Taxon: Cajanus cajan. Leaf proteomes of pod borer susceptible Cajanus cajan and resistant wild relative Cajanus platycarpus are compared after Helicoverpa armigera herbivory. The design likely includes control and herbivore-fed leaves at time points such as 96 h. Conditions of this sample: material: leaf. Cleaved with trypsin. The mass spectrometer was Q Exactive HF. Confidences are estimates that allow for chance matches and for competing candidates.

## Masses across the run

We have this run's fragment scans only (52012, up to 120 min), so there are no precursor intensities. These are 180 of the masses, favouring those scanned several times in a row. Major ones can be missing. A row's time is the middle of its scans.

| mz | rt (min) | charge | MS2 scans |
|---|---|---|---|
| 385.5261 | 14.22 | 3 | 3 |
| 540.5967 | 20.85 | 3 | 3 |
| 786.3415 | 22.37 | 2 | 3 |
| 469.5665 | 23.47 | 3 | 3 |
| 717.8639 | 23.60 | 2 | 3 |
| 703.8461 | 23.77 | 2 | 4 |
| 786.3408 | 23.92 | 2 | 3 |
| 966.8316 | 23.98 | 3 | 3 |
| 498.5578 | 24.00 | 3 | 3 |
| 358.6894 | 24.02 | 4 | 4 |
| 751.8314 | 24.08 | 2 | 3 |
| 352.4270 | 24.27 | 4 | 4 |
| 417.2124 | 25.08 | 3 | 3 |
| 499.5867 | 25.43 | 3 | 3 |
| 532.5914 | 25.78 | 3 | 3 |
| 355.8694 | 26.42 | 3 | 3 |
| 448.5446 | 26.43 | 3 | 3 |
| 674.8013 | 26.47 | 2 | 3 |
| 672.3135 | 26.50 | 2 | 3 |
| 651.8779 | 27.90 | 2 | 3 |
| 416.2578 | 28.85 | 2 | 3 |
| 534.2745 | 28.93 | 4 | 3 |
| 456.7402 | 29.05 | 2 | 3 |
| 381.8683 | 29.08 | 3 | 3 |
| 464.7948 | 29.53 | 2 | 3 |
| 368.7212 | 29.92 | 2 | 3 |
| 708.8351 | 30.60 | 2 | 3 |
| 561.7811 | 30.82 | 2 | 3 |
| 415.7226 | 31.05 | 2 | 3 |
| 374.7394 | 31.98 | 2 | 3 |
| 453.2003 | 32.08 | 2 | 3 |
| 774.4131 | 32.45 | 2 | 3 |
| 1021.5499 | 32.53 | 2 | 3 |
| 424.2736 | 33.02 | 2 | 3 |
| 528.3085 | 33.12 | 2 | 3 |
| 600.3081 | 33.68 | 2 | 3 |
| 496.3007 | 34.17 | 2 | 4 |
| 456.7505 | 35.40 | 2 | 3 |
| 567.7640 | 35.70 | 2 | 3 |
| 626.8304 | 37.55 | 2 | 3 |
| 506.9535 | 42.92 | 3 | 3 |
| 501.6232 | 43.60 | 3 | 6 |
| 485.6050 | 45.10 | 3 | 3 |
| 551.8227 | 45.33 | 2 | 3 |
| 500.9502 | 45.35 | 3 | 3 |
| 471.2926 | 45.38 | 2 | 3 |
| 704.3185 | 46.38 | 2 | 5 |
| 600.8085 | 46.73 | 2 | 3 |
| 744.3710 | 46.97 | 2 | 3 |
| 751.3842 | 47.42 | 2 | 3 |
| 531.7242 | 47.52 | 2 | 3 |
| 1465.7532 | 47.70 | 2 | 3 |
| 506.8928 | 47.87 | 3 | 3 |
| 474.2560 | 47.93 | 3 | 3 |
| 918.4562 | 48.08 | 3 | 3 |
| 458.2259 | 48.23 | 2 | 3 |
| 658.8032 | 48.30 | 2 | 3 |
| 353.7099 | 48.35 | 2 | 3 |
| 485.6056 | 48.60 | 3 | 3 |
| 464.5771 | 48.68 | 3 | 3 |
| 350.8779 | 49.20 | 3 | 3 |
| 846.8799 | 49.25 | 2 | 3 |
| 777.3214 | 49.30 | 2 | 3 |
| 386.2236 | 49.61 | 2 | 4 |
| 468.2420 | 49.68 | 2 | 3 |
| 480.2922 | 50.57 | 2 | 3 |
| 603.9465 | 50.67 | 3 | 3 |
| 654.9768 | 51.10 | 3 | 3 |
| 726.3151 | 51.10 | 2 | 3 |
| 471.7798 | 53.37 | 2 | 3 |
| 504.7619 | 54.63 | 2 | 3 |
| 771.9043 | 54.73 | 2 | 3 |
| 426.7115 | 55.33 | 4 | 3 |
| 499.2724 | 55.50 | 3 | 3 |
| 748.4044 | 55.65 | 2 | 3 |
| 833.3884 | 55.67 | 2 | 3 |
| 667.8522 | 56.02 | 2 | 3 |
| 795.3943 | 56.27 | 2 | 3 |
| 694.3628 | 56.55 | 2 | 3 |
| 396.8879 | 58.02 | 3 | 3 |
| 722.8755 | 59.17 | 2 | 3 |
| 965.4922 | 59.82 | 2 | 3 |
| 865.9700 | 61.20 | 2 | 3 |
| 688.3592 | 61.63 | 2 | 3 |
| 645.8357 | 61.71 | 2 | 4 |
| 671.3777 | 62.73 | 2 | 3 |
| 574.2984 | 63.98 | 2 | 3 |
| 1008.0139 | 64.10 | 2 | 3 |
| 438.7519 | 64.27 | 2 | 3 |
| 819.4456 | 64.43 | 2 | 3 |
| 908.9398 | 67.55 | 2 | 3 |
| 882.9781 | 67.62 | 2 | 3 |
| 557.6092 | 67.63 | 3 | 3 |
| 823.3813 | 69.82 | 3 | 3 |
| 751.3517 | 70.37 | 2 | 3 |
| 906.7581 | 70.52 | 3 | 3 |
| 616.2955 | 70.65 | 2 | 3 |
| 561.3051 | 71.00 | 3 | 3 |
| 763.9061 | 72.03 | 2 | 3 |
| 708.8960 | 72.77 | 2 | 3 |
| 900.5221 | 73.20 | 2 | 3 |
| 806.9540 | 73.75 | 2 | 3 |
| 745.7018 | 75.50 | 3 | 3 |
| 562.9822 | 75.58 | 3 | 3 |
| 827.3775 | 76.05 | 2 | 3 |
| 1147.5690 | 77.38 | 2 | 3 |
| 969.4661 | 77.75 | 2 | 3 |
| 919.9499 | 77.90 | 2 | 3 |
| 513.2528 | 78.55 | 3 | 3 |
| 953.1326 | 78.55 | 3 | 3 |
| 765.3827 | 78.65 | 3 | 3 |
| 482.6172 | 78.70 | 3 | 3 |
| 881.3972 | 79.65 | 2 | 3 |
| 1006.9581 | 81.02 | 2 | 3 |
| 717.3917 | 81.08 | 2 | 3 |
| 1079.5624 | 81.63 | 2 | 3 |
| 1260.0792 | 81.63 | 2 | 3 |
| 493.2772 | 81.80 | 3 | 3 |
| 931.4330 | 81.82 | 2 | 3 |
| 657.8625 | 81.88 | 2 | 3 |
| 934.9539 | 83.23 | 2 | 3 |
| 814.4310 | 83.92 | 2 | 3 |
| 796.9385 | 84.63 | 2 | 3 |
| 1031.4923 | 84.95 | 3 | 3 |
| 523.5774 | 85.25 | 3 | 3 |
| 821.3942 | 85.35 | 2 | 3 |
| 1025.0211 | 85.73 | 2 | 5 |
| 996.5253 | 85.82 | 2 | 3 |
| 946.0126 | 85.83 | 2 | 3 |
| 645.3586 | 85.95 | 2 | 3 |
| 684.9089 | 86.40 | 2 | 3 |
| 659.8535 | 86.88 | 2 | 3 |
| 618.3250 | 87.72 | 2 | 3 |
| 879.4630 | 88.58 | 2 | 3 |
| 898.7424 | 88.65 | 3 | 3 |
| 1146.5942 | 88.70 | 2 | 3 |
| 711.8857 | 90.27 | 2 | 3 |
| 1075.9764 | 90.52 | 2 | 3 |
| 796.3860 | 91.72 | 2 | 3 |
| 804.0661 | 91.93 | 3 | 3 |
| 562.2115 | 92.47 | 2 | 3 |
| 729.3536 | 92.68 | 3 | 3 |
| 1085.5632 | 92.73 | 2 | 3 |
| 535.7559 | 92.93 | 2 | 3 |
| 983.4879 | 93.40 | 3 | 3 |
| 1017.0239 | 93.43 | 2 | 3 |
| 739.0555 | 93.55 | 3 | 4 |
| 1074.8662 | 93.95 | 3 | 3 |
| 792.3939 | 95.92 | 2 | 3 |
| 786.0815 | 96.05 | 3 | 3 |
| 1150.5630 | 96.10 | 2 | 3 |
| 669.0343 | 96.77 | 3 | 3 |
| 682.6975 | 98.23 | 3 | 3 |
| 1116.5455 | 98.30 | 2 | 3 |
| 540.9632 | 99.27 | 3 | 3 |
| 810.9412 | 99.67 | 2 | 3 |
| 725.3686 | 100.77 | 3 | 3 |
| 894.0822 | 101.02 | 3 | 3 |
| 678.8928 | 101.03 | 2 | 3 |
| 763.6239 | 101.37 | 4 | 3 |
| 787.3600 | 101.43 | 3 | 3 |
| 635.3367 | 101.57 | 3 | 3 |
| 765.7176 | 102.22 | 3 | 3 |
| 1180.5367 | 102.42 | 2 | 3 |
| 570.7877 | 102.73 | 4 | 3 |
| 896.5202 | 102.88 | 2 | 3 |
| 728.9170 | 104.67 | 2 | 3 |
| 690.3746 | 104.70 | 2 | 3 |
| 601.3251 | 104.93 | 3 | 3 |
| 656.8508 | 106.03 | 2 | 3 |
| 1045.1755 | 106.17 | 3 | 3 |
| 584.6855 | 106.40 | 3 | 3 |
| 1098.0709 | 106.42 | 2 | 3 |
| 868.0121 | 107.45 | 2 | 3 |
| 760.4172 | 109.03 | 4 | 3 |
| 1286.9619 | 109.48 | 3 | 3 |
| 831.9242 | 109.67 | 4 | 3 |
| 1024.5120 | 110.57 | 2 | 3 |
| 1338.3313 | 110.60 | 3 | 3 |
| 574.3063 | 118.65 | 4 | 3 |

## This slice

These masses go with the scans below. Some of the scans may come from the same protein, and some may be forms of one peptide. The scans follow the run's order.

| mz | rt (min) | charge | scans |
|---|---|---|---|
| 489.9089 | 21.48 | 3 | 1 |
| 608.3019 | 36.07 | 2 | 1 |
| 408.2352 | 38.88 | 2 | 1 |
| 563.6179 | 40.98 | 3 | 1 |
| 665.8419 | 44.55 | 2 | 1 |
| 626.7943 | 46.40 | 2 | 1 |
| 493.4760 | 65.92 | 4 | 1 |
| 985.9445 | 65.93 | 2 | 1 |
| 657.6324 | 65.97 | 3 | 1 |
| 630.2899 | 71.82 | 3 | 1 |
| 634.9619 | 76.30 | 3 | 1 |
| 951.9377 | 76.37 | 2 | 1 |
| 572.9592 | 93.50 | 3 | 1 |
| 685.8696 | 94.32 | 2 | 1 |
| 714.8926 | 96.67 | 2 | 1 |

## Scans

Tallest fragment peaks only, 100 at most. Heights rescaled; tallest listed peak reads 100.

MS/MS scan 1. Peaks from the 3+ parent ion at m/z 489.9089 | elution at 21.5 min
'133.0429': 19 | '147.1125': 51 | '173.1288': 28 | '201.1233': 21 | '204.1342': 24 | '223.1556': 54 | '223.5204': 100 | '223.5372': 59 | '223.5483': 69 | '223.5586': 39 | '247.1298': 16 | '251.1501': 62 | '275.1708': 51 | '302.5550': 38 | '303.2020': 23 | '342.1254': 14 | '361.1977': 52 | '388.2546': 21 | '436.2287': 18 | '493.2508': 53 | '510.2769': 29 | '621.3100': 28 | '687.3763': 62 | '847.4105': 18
Identified fragments: [(147.1125, "y1 +K"), (275.1708, "y3 +GA"), (388.2546, "y4 +I"), (687.3763, "y7 +GNQ"), (847.4105, "y8 +C[+57.0215]"), (251.1501, "b2 +HI"), (436.2287, "b4 +QG"), (493.2508, "b5 +G"), (247.1298, "b5 2+"), (621.3100, "b6 +Q"), (201.1233, "y2-NH3"), (361.1977, "b3-H2O"), (223.1556, "a2"), (133.0429, "Imm-C(cam)")]
Peptide candidates:
1) HIQGGQC[+57.0215]GNQIGAK | high

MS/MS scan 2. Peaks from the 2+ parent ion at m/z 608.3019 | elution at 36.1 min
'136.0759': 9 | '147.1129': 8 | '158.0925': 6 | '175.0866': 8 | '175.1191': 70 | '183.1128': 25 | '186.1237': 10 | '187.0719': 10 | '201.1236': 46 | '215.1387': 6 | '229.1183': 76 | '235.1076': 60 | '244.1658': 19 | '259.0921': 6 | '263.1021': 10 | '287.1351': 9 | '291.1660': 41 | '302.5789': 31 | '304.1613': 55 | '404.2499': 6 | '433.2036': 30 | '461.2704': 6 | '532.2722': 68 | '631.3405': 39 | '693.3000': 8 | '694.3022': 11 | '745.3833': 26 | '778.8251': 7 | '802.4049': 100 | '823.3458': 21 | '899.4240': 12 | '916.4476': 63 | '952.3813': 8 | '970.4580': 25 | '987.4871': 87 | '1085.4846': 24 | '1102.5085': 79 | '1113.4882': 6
Identified fragments: [(175.1191, "y1 +R"), (304.1613, "y2 +E"), (433.2036, "y3 +E"), (532.2722, "y4 +V"), (631.3405, "y5 +V"), (745.3833, "y6 +N"), (802.4049, "y7 +G"), (916.4476, "y8 +N"), (987.4871, "y9 +A"), (1102.5085, "y10 +D"), (229.1183, "b2 +ID"), (158.0925, "y1-NH3"), (287.1351, "y2-NH3"), (899.4240, "y8-NH3"), (970.4580, "y9-NH3"), (1085.4846, "y10-NH3"), (201.1236, "a2"), (187.0719, "int. DA"), (259.0921, "int. EE")]
Peptide candidates:
1) IDANGNVVEER | high

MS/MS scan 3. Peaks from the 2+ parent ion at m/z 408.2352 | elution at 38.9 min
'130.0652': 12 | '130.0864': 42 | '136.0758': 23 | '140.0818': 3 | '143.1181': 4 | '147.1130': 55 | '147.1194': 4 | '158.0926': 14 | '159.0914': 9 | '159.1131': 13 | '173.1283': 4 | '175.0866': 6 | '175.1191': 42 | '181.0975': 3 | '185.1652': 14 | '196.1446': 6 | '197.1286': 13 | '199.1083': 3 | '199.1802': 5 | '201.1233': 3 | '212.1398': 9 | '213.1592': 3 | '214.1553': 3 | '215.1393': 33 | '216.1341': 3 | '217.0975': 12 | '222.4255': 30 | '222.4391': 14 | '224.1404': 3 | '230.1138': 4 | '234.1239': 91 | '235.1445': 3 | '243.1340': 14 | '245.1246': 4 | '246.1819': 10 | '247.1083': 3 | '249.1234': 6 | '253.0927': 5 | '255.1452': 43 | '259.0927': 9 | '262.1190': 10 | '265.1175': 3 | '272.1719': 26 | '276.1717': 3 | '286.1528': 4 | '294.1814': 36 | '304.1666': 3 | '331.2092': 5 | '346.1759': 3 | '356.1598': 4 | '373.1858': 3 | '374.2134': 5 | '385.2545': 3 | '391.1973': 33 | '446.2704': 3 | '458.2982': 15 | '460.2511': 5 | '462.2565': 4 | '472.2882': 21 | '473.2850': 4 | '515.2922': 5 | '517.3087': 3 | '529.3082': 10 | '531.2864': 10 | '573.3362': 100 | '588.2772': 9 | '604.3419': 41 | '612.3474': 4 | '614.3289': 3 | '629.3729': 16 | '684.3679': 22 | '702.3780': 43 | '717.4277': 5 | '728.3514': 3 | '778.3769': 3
Identified fragments: [(175.1191, "y1 +R"), (272.1719, "y2 +P"), (385.2545, "y3 +I"), (472.2882, "y4 +S"), (573.3362, "y5 +T"), (702.3780, "y6 +E"), (243.1340, "b2 +IE"), (158.0926, "y1-NH3"), (255.1452, "y2-NH3"), (684.3679, "y6-H2O"), (215.1393, "a2")]
Peptide candidates:
1) IETSIPR | high

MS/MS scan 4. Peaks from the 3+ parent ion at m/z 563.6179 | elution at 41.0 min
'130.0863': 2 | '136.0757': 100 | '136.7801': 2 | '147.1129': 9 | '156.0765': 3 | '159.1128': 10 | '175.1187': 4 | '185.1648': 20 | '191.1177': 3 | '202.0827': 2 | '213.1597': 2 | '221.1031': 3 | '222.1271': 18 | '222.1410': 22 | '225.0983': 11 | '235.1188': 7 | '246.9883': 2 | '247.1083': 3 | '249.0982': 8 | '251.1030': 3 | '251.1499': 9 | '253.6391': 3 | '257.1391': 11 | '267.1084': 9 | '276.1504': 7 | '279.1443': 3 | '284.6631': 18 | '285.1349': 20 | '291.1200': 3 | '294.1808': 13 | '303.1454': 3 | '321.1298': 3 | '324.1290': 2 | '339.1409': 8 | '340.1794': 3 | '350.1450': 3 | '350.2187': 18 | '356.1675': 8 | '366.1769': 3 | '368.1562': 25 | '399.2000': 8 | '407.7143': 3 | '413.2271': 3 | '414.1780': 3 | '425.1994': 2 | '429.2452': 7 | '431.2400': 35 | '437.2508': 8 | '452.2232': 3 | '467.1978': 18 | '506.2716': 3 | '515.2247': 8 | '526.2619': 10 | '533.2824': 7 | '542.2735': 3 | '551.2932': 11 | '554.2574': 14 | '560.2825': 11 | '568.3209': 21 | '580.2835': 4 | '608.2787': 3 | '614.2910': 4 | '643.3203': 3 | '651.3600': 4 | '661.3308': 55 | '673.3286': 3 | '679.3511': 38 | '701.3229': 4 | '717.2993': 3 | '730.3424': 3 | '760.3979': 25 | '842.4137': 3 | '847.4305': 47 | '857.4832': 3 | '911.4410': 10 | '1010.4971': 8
Identified fragments: [(147.1129, "y1 +K"), (294.1808, "y2 +F"), (431.2400, "y3 +H"), (560.2825, "y4 +E"), (661.3308, "y5 +T"), (760.3979, "y6 +V"), (847.4305, "y7 +S"), (1010.4971, "y8 +Y"), (213.1597, "b2 +VI"), (350.2187, "b3 +H"), (437.2508, "b4 +S"), (551.2932, "b5 +N"), (276.1504, "b5 2+"), (679.3511, "b6 +Q"), (340.1794, "b6 2+"), (842.4137, "b7 +Y"), (130.0863, "y1-NH3"), (413.2271, "y3-H2O"), (542.2735, "y4-H2O"), (643.3203, "y5-H2O"), (533.2824, "b5-H2O"), (911.4410, "b8-H2O"), (185.1648, "a2"), (651.3600, "a6"), (202.0827, "int. SN"), (225.0983, "int. HS"), (249.0982, "int. EH-H2O"), (251.1030, "int. YS"), (251.1499, "int. IH"), (257.1391, "int. HF-CO"), (267.1084, "int. EH"), (285.1349, "int. HF"), (321.1298, "int. HSN-H2O"), (339.1409, "int. HSN"), (350.1450, "int. TEH-H2O"), (368.1562, "int. TEH"), (414.1780, "int. EHF"), (452.2232, "int. IHSN"), (467.1978, "int. HSNQ"), (515.2247, "int. TEHF"), (136.0757, "Imm-Y")]
Peptide candidates:
1) VIHSNQYSVTEHFK | high

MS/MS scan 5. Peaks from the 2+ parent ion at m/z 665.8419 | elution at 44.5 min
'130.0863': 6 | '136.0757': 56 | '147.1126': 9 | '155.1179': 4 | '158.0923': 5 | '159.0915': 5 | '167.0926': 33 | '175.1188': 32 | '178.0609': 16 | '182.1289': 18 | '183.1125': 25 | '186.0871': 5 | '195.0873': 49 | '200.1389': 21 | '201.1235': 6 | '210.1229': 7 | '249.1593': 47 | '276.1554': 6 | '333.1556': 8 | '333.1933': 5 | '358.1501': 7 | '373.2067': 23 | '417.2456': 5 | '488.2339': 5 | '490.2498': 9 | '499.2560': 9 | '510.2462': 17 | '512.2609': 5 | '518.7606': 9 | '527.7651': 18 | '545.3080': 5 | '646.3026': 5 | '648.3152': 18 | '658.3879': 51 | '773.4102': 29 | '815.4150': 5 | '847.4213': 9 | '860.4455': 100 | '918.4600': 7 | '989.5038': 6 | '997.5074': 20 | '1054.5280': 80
Identified fragments: [(175.1188, "y1 +R"), (417.2456, "y3 +LE"), (545.3080, "y4 +Q"), (658.3879, "y5 +L"), (773.4102, "y6 +D"), (860.4455, "y7 +S"), (997.5074, "y8 +H"), (499.2560, "y8 2+"), (1054.5280, "y9 +G"), (527.7651, "y9 2+"), (158.0923, "y1-NH3"), (490.2498, "y8-H2O 2+"), (518.7606, "y9-H2O 2+"), (249.1593, "a2"), (167.0926, "int. GH-CO"), (195.0873, "int. GH"), (136.0757, "Imm-Y")]
Peptide candidates:
1) YIGHSDLQLER | high

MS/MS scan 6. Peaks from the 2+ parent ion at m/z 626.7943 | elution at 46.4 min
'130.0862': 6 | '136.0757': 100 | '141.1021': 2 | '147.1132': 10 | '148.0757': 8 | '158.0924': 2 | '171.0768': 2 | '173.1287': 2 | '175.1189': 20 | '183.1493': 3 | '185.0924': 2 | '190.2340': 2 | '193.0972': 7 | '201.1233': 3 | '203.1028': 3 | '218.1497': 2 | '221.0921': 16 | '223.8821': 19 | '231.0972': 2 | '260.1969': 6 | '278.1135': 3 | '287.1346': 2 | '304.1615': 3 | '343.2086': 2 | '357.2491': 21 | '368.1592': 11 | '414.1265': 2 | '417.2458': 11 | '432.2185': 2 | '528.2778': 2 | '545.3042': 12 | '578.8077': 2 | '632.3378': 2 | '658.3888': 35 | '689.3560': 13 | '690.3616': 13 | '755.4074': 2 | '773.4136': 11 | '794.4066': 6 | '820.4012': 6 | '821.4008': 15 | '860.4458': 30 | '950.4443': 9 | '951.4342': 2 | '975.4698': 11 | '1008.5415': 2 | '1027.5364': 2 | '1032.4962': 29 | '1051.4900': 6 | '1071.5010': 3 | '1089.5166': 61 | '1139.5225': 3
Identified fragments: [(175.1189, "y1 +R"), (304.1615, "y2 +E"), (417.2458, "y3 +L"), (545.3042, "y4 +Q"), (658.3888, "y5 +L"), (773.4136, "y6 +D"), (860.4458, "y7 +S"), (975.4698, "y8 +D"), (1032.4962, "y9 +G"), (1089.5166, "y10 +G"), (221.0921, "b2 +YG"), (278.1135, "b3 +G"), (158.0924, "y1-NH3"), (287.1346, "y2-NH3"), (528.2778, "y4-NH3"), (755.4074, "y6-H2O"), (1071.5010, "y10-H2O"), (193.0972, "a2"), (136.0757, "Imm-Y")]
Peptide candidates:
1) YGGDSDLQLER | high

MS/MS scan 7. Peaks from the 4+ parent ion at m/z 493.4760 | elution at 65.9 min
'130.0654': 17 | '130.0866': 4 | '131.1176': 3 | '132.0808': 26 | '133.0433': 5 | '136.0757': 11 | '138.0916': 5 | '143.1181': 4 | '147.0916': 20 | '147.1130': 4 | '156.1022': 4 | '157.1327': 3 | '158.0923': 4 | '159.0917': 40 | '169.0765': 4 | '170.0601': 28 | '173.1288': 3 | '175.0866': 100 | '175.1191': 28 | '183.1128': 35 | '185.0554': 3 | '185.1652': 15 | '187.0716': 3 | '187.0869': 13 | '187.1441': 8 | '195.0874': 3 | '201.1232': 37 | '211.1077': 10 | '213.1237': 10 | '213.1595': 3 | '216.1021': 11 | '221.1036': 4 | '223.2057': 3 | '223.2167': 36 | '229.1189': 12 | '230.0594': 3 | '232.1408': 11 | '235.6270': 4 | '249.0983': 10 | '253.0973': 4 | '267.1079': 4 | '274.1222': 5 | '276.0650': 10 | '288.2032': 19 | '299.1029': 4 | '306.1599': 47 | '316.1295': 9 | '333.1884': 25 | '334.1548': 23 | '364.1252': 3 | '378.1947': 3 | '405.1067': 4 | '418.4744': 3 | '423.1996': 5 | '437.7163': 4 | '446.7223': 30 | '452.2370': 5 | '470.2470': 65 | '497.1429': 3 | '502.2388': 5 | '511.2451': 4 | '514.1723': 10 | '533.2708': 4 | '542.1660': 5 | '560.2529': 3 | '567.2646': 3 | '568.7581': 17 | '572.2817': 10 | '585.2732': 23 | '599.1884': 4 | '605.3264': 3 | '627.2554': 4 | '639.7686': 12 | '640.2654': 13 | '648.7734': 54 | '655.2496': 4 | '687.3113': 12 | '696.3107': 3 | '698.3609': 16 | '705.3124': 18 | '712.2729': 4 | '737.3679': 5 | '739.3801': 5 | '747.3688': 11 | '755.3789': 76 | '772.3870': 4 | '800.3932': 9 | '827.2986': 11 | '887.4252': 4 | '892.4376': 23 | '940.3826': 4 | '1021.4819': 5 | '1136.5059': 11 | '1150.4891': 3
Identified fragments: [(175.1191, "y1 +R"), (232.1408, "y2 +G"), (333.1884, "y3 +T"), (470.2470, "y4 +H"), (235.6270, "y4 2+"), (585.2732, "y5 +D"), (698.3609, "y6 +I"), (755.3789, "y7 +G"), (378.1947, "y7 2+"), (892.4376, "y8 +H"), (446.7223, "y8 2+"), (1021.4819, "y9 +E"), (511.2451, "y9 2+"), (1136.5059, "y10 +D"), (568.7581, "y10 2+"), (648.7734, "y11 2+ +C[+57.0215]"), (705.3124, "y12 2+ +I"), (334.1548, "b2 +FW"), (158.0923, "y1-NH3"), (452.2370, "y4-H2O"), (567.2646, "y5-H2O"), (737.3679, "y7-H2O"), (437.7163, "y8-H2O 2+"), (502.2388, "y9-H2O 2+"), (639.7686, "y11-H2O 2+"), (640.2654, "y11-NH3 2+"), (696.3107, "y12-H2O 2+"), (306.1599, "a2"), (185.1652, "int. VI-CO"), (195.0874, "int. HG"), (201.1232, "int. EV-CO"), (211.1077, "int. EV-H2O"), (213.1595, "int. VI"), (229.1189, "int. EV"), (249.0983, "int. EH-H2O"), (267.1079, "int. EH"), (274.1222, "int. IC[+57.0215]"), (276.0650, "int. C[+57.0215]D"), (316.1295, "int. WE"), (405.1067, "int. C[+57.0215]DE"), (423.1996, "int. HGID"), (542.1660, "int. C[+57.0215]DEH"), (133.0433, "Imm-C(cam)"), (159.0917, "Imm-W")]
Peptide candidates:
1) FWEVIC[+57.0215]DEHGIDHTGR | high

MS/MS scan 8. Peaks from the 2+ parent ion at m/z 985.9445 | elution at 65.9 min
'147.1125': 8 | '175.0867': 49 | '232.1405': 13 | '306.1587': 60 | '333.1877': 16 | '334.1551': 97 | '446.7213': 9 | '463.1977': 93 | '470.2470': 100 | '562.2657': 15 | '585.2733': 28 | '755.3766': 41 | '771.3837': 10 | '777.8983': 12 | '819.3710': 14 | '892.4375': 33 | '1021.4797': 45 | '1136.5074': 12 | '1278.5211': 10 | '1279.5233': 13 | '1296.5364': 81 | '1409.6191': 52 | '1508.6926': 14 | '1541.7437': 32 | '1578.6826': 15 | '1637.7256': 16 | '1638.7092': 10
The same neutral mass as scan 7, at another charge and at about the same time. Recurring here: scan 7's y3, y4, y5, y7, y8, y8 2+, y9 and y10.
Identified fragments: [(232.1405, "y2 +GR"), (333.1877, "y3 +T"), (470.2470, "y4 +H"), (585.2733, "y5 +D"), (755.3766, "y7 +GI"), (892.4375, "y8 +H"), (446.7213, "y8 2+"), (1021.4797, "y9 +E"), (1136.5074, "y10 +D"), (1296.5364, "y11 +C[+57.0215]"), (1409.6191, "y12 +I"), (1508.6926, "y13 +V"), (1637.7256, "y14 +E"), (819.3710, "y14 2+"), (334.1551, "b2 +FW"), (463.1977, "b3 +E"), (562.2657, "b4 +V"), (1638.7092, "b13"), (1278.5211, "y11-H2O"), (306.1587, "a2"), (1279.5233, "y11-H2O isotope")]
Peptide candidates:
1) FWEVIC[+57.0215]DEHGIDHTGR | high

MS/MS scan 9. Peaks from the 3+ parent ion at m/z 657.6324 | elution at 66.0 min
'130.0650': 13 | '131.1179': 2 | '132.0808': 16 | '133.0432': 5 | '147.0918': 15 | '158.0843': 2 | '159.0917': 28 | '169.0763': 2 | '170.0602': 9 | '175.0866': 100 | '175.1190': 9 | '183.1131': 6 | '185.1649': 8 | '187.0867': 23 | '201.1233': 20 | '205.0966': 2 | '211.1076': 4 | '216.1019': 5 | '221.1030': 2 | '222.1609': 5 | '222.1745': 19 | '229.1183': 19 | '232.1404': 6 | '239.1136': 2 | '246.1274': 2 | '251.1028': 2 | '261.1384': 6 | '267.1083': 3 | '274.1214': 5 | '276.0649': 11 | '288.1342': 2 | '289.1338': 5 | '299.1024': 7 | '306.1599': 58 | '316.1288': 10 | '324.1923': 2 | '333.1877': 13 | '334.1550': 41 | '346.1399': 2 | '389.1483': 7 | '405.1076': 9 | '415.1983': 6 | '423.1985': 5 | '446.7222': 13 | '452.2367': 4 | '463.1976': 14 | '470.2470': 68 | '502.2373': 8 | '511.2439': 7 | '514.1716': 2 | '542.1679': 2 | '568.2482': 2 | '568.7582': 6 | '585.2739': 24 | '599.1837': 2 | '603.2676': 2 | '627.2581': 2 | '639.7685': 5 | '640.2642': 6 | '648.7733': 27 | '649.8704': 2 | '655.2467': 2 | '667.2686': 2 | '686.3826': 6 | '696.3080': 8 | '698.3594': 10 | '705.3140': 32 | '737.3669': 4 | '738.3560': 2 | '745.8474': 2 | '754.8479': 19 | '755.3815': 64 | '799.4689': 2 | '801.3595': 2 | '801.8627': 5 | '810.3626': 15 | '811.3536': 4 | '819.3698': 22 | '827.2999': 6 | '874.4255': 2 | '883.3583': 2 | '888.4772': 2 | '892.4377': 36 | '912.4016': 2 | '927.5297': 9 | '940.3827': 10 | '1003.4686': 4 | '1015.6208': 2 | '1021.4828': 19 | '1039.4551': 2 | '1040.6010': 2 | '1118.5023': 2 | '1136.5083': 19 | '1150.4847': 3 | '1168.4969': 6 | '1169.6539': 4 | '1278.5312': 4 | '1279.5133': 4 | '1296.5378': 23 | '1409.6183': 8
Same neutral mass as scan 7, in a different charge state and at about the same time. Shared peaks include scan 7's y8, y8 2+, y9, y9 2+, y10, y10 2+, y11 2+ and y12 2+.
Identified fragments: [(175.1190, "y1 +R"), (232.1404, "y2 +G"), (333.1877, "y3 +T"), (470.2470, "y4 +H"), (585.2739, "y5 +D"), (698.3594, "y6 +I"), (755.3815, "y7 +G"), (892.4377, "y8 +H"), (446.7222, "y8 2+"), (1021.4828, "y9 +E"), (511.2439, "y9 2+"), (1136.5083, "y10 +D"), (568.7582, "y10 2+"), (1296.5378, "y11 +C[+57.0215]"), (648.7733, "y11 2+"), (1409.6183, "y12 +I"), (705.3140, "y12 2+"), (754.8479, "y13 2+ +V"), (819.3698, "y14 2+ +E"), (912.4016, "y15 2+ +W"), (334.1550, "b2 +FW"), (463.1976, "b3 +E"), (452.2367, "y4-H2O"), (568.2482, "y5-NH3"), (737.3669, "y7-H2O"), (738.3560, "y7-NH3"), (874.4255, "y8-H2O"), (1003.4686, "y9-H2O"), (502.2373, "y9-H2O 2+"), (1118.5023, "y10-H2O"), (1278.5312, "y11-H2O"), (1279.5133, "y11-NH3"), (639.7685, "y11-H2O 2+"), (640.2642, "y11-NH3 2+"), (696.3080, "y12-H2O 2+"), (745.8474, "y13-H2O 2+"), (810.3626, "y14-H2O 2+"), (306.1599, "a2"), (201.1233, "int. EV-CO"), (211.1076, "int. EV-H2O"), (221.1030, "int. HT-H2O"), (229.1183, "int. EV"), (239.1136, "int. HT"), (246.1274, "int. IC[+57.0215]-CO"), (267.1083, "int. EH"), (274.1214, "int. IC[+57.0215]"), (276.0649, "int. C[+57.0215]D"), (288.1342, "int. WE-CO"), (316.1288, "int. WE"), (389.1483, "int. IC[+57.0215]D"), (405.1076, "int. C[+57.0215]DE"), (415.1983, "int. WEV"), (423.1985, "int. HGID"), (542.1679, "int. C[+57.0215]DEH"), (133.0432, "Imm-C(cam)"), (159.0917, "Imm-W")]
Peptide candidates:
1) FWEVIC[+57.0215]DEHGIDHTGR | high
Likely interfering peptide: RLSLSELQLEK, charge 2, m/z 658.38; its peaks: b6 686.3826, b7 799.4689, b8 927.5297, b10 1169.6539

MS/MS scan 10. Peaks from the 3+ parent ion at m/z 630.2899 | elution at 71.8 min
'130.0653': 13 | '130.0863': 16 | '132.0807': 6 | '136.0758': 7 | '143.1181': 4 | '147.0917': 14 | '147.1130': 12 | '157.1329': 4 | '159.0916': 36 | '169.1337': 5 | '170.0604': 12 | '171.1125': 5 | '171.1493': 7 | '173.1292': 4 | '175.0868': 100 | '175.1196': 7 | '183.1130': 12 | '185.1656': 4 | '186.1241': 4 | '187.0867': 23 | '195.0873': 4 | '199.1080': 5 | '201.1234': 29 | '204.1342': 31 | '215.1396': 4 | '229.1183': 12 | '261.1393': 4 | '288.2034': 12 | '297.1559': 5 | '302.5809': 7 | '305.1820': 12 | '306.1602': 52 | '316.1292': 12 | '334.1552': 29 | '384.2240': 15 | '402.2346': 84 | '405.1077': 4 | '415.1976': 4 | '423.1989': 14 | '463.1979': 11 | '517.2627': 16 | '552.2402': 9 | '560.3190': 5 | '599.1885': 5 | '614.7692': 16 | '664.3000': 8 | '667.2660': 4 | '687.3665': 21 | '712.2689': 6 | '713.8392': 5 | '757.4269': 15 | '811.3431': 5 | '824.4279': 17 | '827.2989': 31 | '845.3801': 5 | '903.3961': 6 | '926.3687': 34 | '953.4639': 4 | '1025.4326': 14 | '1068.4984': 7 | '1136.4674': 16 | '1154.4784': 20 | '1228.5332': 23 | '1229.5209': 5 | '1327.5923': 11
Identified fragments: [(147.1130, "y1 +K"), (204.1342, "y2 +G"), (305.1820, "y3 +T"), (402.2346, "y4 +P"), (517.2627, "y5 +D"), (687.3665, "y7 +GI"), (824.4279, "y8 +H"), (953.4639, "y9 +E"), (1068.4984, "y10 +D"), (1228.5332, "y11 +C[+57.0215]"), (614.7692, "y11 2+"), (1327.5923, "y12 +V"), (664.3000, "y12 2+"), (713.8392, "y13 2+ +V"), (334.1552, "b2 +FW"), (463.1979, "b3 +E"), (130.0863, "y1-NH3"), (186.1241, "y2-H2O"), (384.2240, "y4-H2O"), (306.1602, "a2"), (143.1181, "int. GI-CO"), (171.1125, "int. GI"), (195.0873, "int. HG"), (199.1080, "int. PT"), (201.1234, "int. EV-CO"), (229.1183, "int. EV"), (316.1292, "int. WE"), (405.1077, "int. C[+57.0215]DE"), (415.1976, "int. WEV"), (423.1989, "int. HGID"), (159.0916, "Imm-W")]
Peptide candidates:
1) FWEVVC[+57.0215]DEHGIDPTGK | high

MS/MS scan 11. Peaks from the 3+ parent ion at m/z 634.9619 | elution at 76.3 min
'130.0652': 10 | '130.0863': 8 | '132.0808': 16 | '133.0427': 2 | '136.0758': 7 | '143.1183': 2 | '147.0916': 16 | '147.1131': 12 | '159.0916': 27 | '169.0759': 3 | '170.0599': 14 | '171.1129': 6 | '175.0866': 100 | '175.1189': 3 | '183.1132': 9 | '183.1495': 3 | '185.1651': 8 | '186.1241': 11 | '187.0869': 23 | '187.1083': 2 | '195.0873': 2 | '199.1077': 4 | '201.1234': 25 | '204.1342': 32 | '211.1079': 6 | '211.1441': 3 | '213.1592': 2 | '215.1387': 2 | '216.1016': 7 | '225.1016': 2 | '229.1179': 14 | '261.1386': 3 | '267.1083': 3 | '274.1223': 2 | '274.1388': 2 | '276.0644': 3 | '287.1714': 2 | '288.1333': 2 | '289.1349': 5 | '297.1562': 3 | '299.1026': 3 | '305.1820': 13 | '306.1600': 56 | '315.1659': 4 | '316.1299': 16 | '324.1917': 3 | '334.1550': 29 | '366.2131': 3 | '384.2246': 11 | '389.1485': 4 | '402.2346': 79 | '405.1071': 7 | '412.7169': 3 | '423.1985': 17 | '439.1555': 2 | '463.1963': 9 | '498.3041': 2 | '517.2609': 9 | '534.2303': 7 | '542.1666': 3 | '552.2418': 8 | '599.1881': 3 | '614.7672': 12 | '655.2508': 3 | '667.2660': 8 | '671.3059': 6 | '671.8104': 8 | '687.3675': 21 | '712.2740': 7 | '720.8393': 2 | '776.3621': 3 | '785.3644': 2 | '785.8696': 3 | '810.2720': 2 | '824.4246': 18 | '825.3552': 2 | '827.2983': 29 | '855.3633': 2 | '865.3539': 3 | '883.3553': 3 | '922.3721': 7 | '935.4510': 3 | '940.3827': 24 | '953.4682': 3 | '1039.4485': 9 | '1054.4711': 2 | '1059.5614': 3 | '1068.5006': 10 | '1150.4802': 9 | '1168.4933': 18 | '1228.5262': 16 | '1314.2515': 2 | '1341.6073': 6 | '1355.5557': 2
Identified fragments: [(147.1131, "y1 +K"), (204.1342, "y2 +G"), (305.1820, "y3 +T"), (402.2346, "y4 +P"), (517.2609, "y5 +D"), (687.3675, "y7 +GI"), (824.4246, "y8 +H"), (412.7169, "y8 2+"), (953.4682, "y9 +E"), (1068.5006, "y10 +D"), (1228.5262, "y11 +C[+57.0215]"), (614.7672, "y11 2+"), (1341.6073, "y12 +I"), (671.3059, "y12 2+"), (720.8393, "y13 2+ +V"), (785.3644, "y14 2+ +E"), (334.1550, "b2 +FW"), (463.1963, "b3 +E"), (130.0863, "y1-NH3"), (186.1241, "y2-H2O"), (187.1083, "y2-NH3"), (287.1714, "y3-H2O"), (384.2246, "y4-H2O"), (935.4510, "y9-H2O"), (776.3621, "y14-H2O 2+"), (306.1600, "a2"), (143.1183, "int. GI-CO"), (171.1129, "int. GI"), (185.1651, "int. VI-CO"), (195.0873, "int. HG"), (199.1077, "int. PT"), (201.1234, "int. EV-CO"), (211.1079, "int. EV-H2O"), (213.1592, "int. VI"), (229.1179, "int. EV"), (267.1083, "int. EH"), (274.1223, "int. IC[+57.0215]"), (276.0644, "int. C[+57.0215]D"), (288.1333, "int. WE-CO"), (316.1299, "int. WE"), (389.1485, "int. IC[+57.0215]D"), (405.1071, "int. C[+57.0215]DE"), (423.1985, "int. HGID"), (439.1555, "int. DEHG"), (542.1666, "int. C[+57.0215]DEH"), (133.0427, "Imm-C(cam)"), (159.0916, "Imm-W"), (671.8104, "y12 2+ isotope"), (785.8696, "y14 2+ isotope")]
Peptide candidates:
1) FWEVIC[+57.0215]DEHGIDPTGK | high

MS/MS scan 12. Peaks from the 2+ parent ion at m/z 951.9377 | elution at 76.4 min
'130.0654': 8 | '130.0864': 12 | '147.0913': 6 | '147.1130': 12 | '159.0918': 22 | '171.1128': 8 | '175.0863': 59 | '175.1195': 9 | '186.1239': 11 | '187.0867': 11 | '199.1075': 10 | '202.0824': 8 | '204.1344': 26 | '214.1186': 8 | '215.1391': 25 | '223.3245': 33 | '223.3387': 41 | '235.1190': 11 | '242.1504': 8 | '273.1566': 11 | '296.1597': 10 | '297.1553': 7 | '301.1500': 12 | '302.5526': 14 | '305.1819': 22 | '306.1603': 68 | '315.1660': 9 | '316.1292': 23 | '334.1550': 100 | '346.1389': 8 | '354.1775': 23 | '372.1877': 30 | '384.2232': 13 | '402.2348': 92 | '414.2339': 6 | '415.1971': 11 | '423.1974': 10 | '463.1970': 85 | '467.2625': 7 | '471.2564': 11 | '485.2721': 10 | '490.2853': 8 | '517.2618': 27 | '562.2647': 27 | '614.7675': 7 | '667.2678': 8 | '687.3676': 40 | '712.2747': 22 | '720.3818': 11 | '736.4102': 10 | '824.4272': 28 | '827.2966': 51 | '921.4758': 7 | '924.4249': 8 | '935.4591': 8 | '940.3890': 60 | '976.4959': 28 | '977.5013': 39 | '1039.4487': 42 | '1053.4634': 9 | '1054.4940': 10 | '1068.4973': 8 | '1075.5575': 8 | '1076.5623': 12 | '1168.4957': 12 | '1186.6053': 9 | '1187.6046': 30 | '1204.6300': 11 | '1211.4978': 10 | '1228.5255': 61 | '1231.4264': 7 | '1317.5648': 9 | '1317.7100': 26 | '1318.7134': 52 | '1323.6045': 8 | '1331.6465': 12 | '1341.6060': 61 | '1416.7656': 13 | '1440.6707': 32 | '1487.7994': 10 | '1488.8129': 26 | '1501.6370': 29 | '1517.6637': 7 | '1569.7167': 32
Same neutral mass as scan 11, at another charge and at about the same time. Shared peaks include that scan's y4, y5, y7, y8, y10, y11, y11 2+ and y12.
Identified fragments: [(147.1130, "y1 +K"), (204.1344, "y2 +G"), (305.1819, "y3 +T"), (402.2348, "y4 +P"), (517.2618, "y5 +D"), (687.3676, "y7 +GI"), (824.4272, "y8 +H"), (1068.4973, "y10 +DE"), (1228.5255, "y11 +C[+57.0215]"), (614.7675, "y11 2+"), (1341.6060, "y12 +I"), (1440.6707, "y13 +V"), (1569.7167, "y14 +E"), (334.1550, "b2 +FW"), (463.1970, "b3 +E"), (562.2647, "b4 +V"), (1501.6370, "b12"), (130.0864, "y1-NH3"), (186.1239, "y2-H2O"), (384.2232, "y4-H2O"), (935.4591, "y9-H2O"), (1211.4978, "y11-NH3"), (1323.6045, "y12-H2O"), (306.1603, "a2"), (171.1128, "int. GI"), (199.1075, "int. PT"), (316.1292, "int. WE"), (415.1971, "int. WEV"), (423.1974, "int. HGID"), (159.0918, "Imm-W")]
Peptide candidates:
1) FWEVIC[+57.0215]DEHGIDPTGK | high
Likely interfering peptide: LSGGVAVIQVGAQTETELK, charge 2, m/z 950.52; its peaks: b4 315.1660, b5 414.2339, b6 485.2721, y4 490.2853, y6 720.3818, y9 976.4959, y10 1075.5575

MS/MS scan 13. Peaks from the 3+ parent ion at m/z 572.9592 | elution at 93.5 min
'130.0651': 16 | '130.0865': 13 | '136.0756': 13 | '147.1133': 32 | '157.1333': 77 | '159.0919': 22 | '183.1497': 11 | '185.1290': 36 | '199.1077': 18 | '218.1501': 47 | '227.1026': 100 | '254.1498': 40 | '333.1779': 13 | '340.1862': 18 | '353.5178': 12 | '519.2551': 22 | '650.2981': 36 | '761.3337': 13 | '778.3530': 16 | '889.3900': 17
Identified fragments: [(147.1133, "y1 +K"), (218.1501, "y2 +A"), (333.1779, "y3 +D"), (519.2551, "y4 +W"), (650.2981, "y5 +M"), (778.3530, "y6 +Q"), (185.1290, "b2 +AL"), (130.0865, "y1-NH3"), (761.3337, "y6-NH3"), (889.3900, "y7-NH3"), (254.1498, "b3-H2O"), (157.1333, "a2"), (199.1077, "int. PE-CO"), (227.1026, "int. PE"), (340.1862, "int. PEL"), (159.0919, "Imm-W")]
Peptide candidates:
1) ALSVPELTQQMWDAK | high

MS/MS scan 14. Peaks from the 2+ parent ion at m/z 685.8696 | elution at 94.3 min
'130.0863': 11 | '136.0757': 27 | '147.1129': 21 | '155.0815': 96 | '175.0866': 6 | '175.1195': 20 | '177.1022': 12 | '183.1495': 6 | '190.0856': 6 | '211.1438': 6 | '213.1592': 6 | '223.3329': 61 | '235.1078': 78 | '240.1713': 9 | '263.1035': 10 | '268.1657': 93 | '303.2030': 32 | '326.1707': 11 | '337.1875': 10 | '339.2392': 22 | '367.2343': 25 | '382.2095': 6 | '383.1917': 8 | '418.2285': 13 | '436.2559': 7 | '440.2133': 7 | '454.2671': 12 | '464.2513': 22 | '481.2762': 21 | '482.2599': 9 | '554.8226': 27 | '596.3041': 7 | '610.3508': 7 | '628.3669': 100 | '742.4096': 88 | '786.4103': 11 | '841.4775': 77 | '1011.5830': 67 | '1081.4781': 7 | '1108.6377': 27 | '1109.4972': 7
Identified fragments: [(147.1129, "y1 +K"), (303.2030, "y3 +GV"), (418.2285, "y4 +D"), (628.3669, "y6 +PL"), (742.4096, "y7 +N"), (841.4775, "y8 +V"), (1011.5830, "y10 +GL"), (1108.6377, "y11 +P"), (554.8226, "y11 2+"), (263.1035, "b2 +DF"), (130.0863, "y1-NH3"), (610.3508, "y6-H2O"), (235.1078, "a2"), (155.0815, "int. PG"), (183.1495, "int. PL-CO"), (211.1438, "int. PL"), (213.1592, "int. LV"), (268.1657, "int. PGL"), (326.1707, "int. PLD"), (367.2343, "int. PGLV"), (383.1917, "int. PLDG"), (440.2133, "int. NPLD"), (481.2762, "int. PGLVN"), (482.2599, "int. PLDGV")]
Peptide candidates:
1) DFPGLVNPLDGVK | high

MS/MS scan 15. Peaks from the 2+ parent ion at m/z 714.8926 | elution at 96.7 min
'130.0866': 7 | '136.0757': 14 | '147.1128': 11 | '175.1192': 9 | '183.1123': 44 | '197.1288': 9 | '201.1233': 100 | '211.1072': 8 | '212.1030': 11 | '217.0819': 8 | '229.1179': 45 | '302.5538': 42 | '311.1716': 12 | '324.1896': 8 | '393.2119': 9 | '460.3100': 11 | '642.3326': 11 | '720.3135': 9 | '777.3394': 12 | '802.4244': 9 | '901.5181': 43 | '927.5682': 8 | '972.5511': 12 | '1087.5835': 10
Identified fragments: [(147.1128, "y1 +K"), (460.3100, "y4 +SLI"), (901.5181, "y8"), (972.5511, "y9 +A"), (1087.5835, "y10 +D"), (229.1179, "b2 +EV"), (130.0866, "y1-NH3"), (211.1072, "b2-H2O"), (324.1896, "b3-H2O"), (201.1233, "a2"), (212.1030, "int. PN"), (311.1716, "int. PNV")]
Peptide candidates:
1) EVLDAPNVMSLIK | high

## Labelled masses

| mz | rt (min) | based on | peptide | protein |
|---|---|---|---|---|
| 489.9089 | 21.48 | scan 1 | HIQGGQC[+57.0215]GNQIGAK | Tubulin beta chain (A0A151TKW8) |
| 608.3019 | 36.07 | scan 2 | IDANGNVVEER | Endoplasmic reticulum-Golgi intermediate compartment protein 3 (A0A151T281) |
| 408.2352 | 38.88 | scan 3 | IETSIPR | Protein pelota homolog (A0A151U5G2) |
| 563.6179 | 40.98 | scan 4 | VIHSNQYSVTEHFK | Endoplasmic reticulum-Golgi intermediate compartment protein 3 (A0A151T281) |
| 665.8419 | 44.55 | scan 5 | YIGHSDLQLER | a variant or close relative of Tubulin beta chain (A0A151TKW8) |
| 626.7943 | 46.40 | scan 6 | YGGDSDLQLER | Tubulin beta chain (A0A151TKW8) |
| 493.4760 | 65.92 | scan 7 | FWEVIC[+57.0215]DEHGIDHTGR | a variant or close relative of Tubulin beta chain (A0A151TKW8) |
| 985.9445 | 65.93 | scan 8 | FWEVIC[+57.0215]DEHGIDHTGR | a variant or close relative of Tubulin beta chain (A0A151TKW8) |
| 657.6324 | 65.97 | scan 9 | FWEVIC[+57.0215]DEHGIDHTGR | a variant or close relative of Tubulin beta chain (A0A151TKW8) |
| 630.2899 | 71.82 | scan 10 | FWEVVC[+57.0215]DEHGIDPTGK | a variant or close relative of Tubulin beta chain (A0A151TKW8) |
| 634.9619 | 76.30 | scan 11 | FWEVIC[+57.0215]DEHGIDPTGK | a variant or close relative of Tubulin beta chain (A0A151TKW8) |
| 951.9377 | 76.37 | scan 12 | FWEVIC[+57.0215]DEHGIDPTGK | a variant or close relative of Tubulin beta chain (A0A151TKW8) |
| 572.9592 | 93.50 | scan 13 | ALSVPELTQQMWDAK | Tubulin beta chain (A0A151TKW8) |
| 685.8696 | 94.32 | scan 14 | DFPGLVNPLDGVK | Endoplasmic reticulum-Golgi intermediate compartment protein 3 (A0A151T281) |
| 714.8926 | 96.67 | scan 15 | EVLDAPNVMSLIK | Protein pelota homolog (A0A151U5G2) |

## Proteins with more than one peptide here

- Scans 1, 5, 6, 7, 8, 9, 10, 11, 12 and 13: 7 peptides of Tubulin beta chain (KK1_024053, A0A151TKW8) or of its close relatives.
- Scans 2, 4 and 14: 3 peptides of Endoplasmic reticulum-Golgi intermediate compartment protein 3 (KK1_023562, A0A151T281). These scans cover residues 109-119, 258-270 and 298-311 of its 384 residues.
- Scans 3 and 15: 2 peptides of Protein pelota homolog (KK1_007231, A0A151U5G2). These scans cover residues 164-170 and 256-268 of its 379 residues.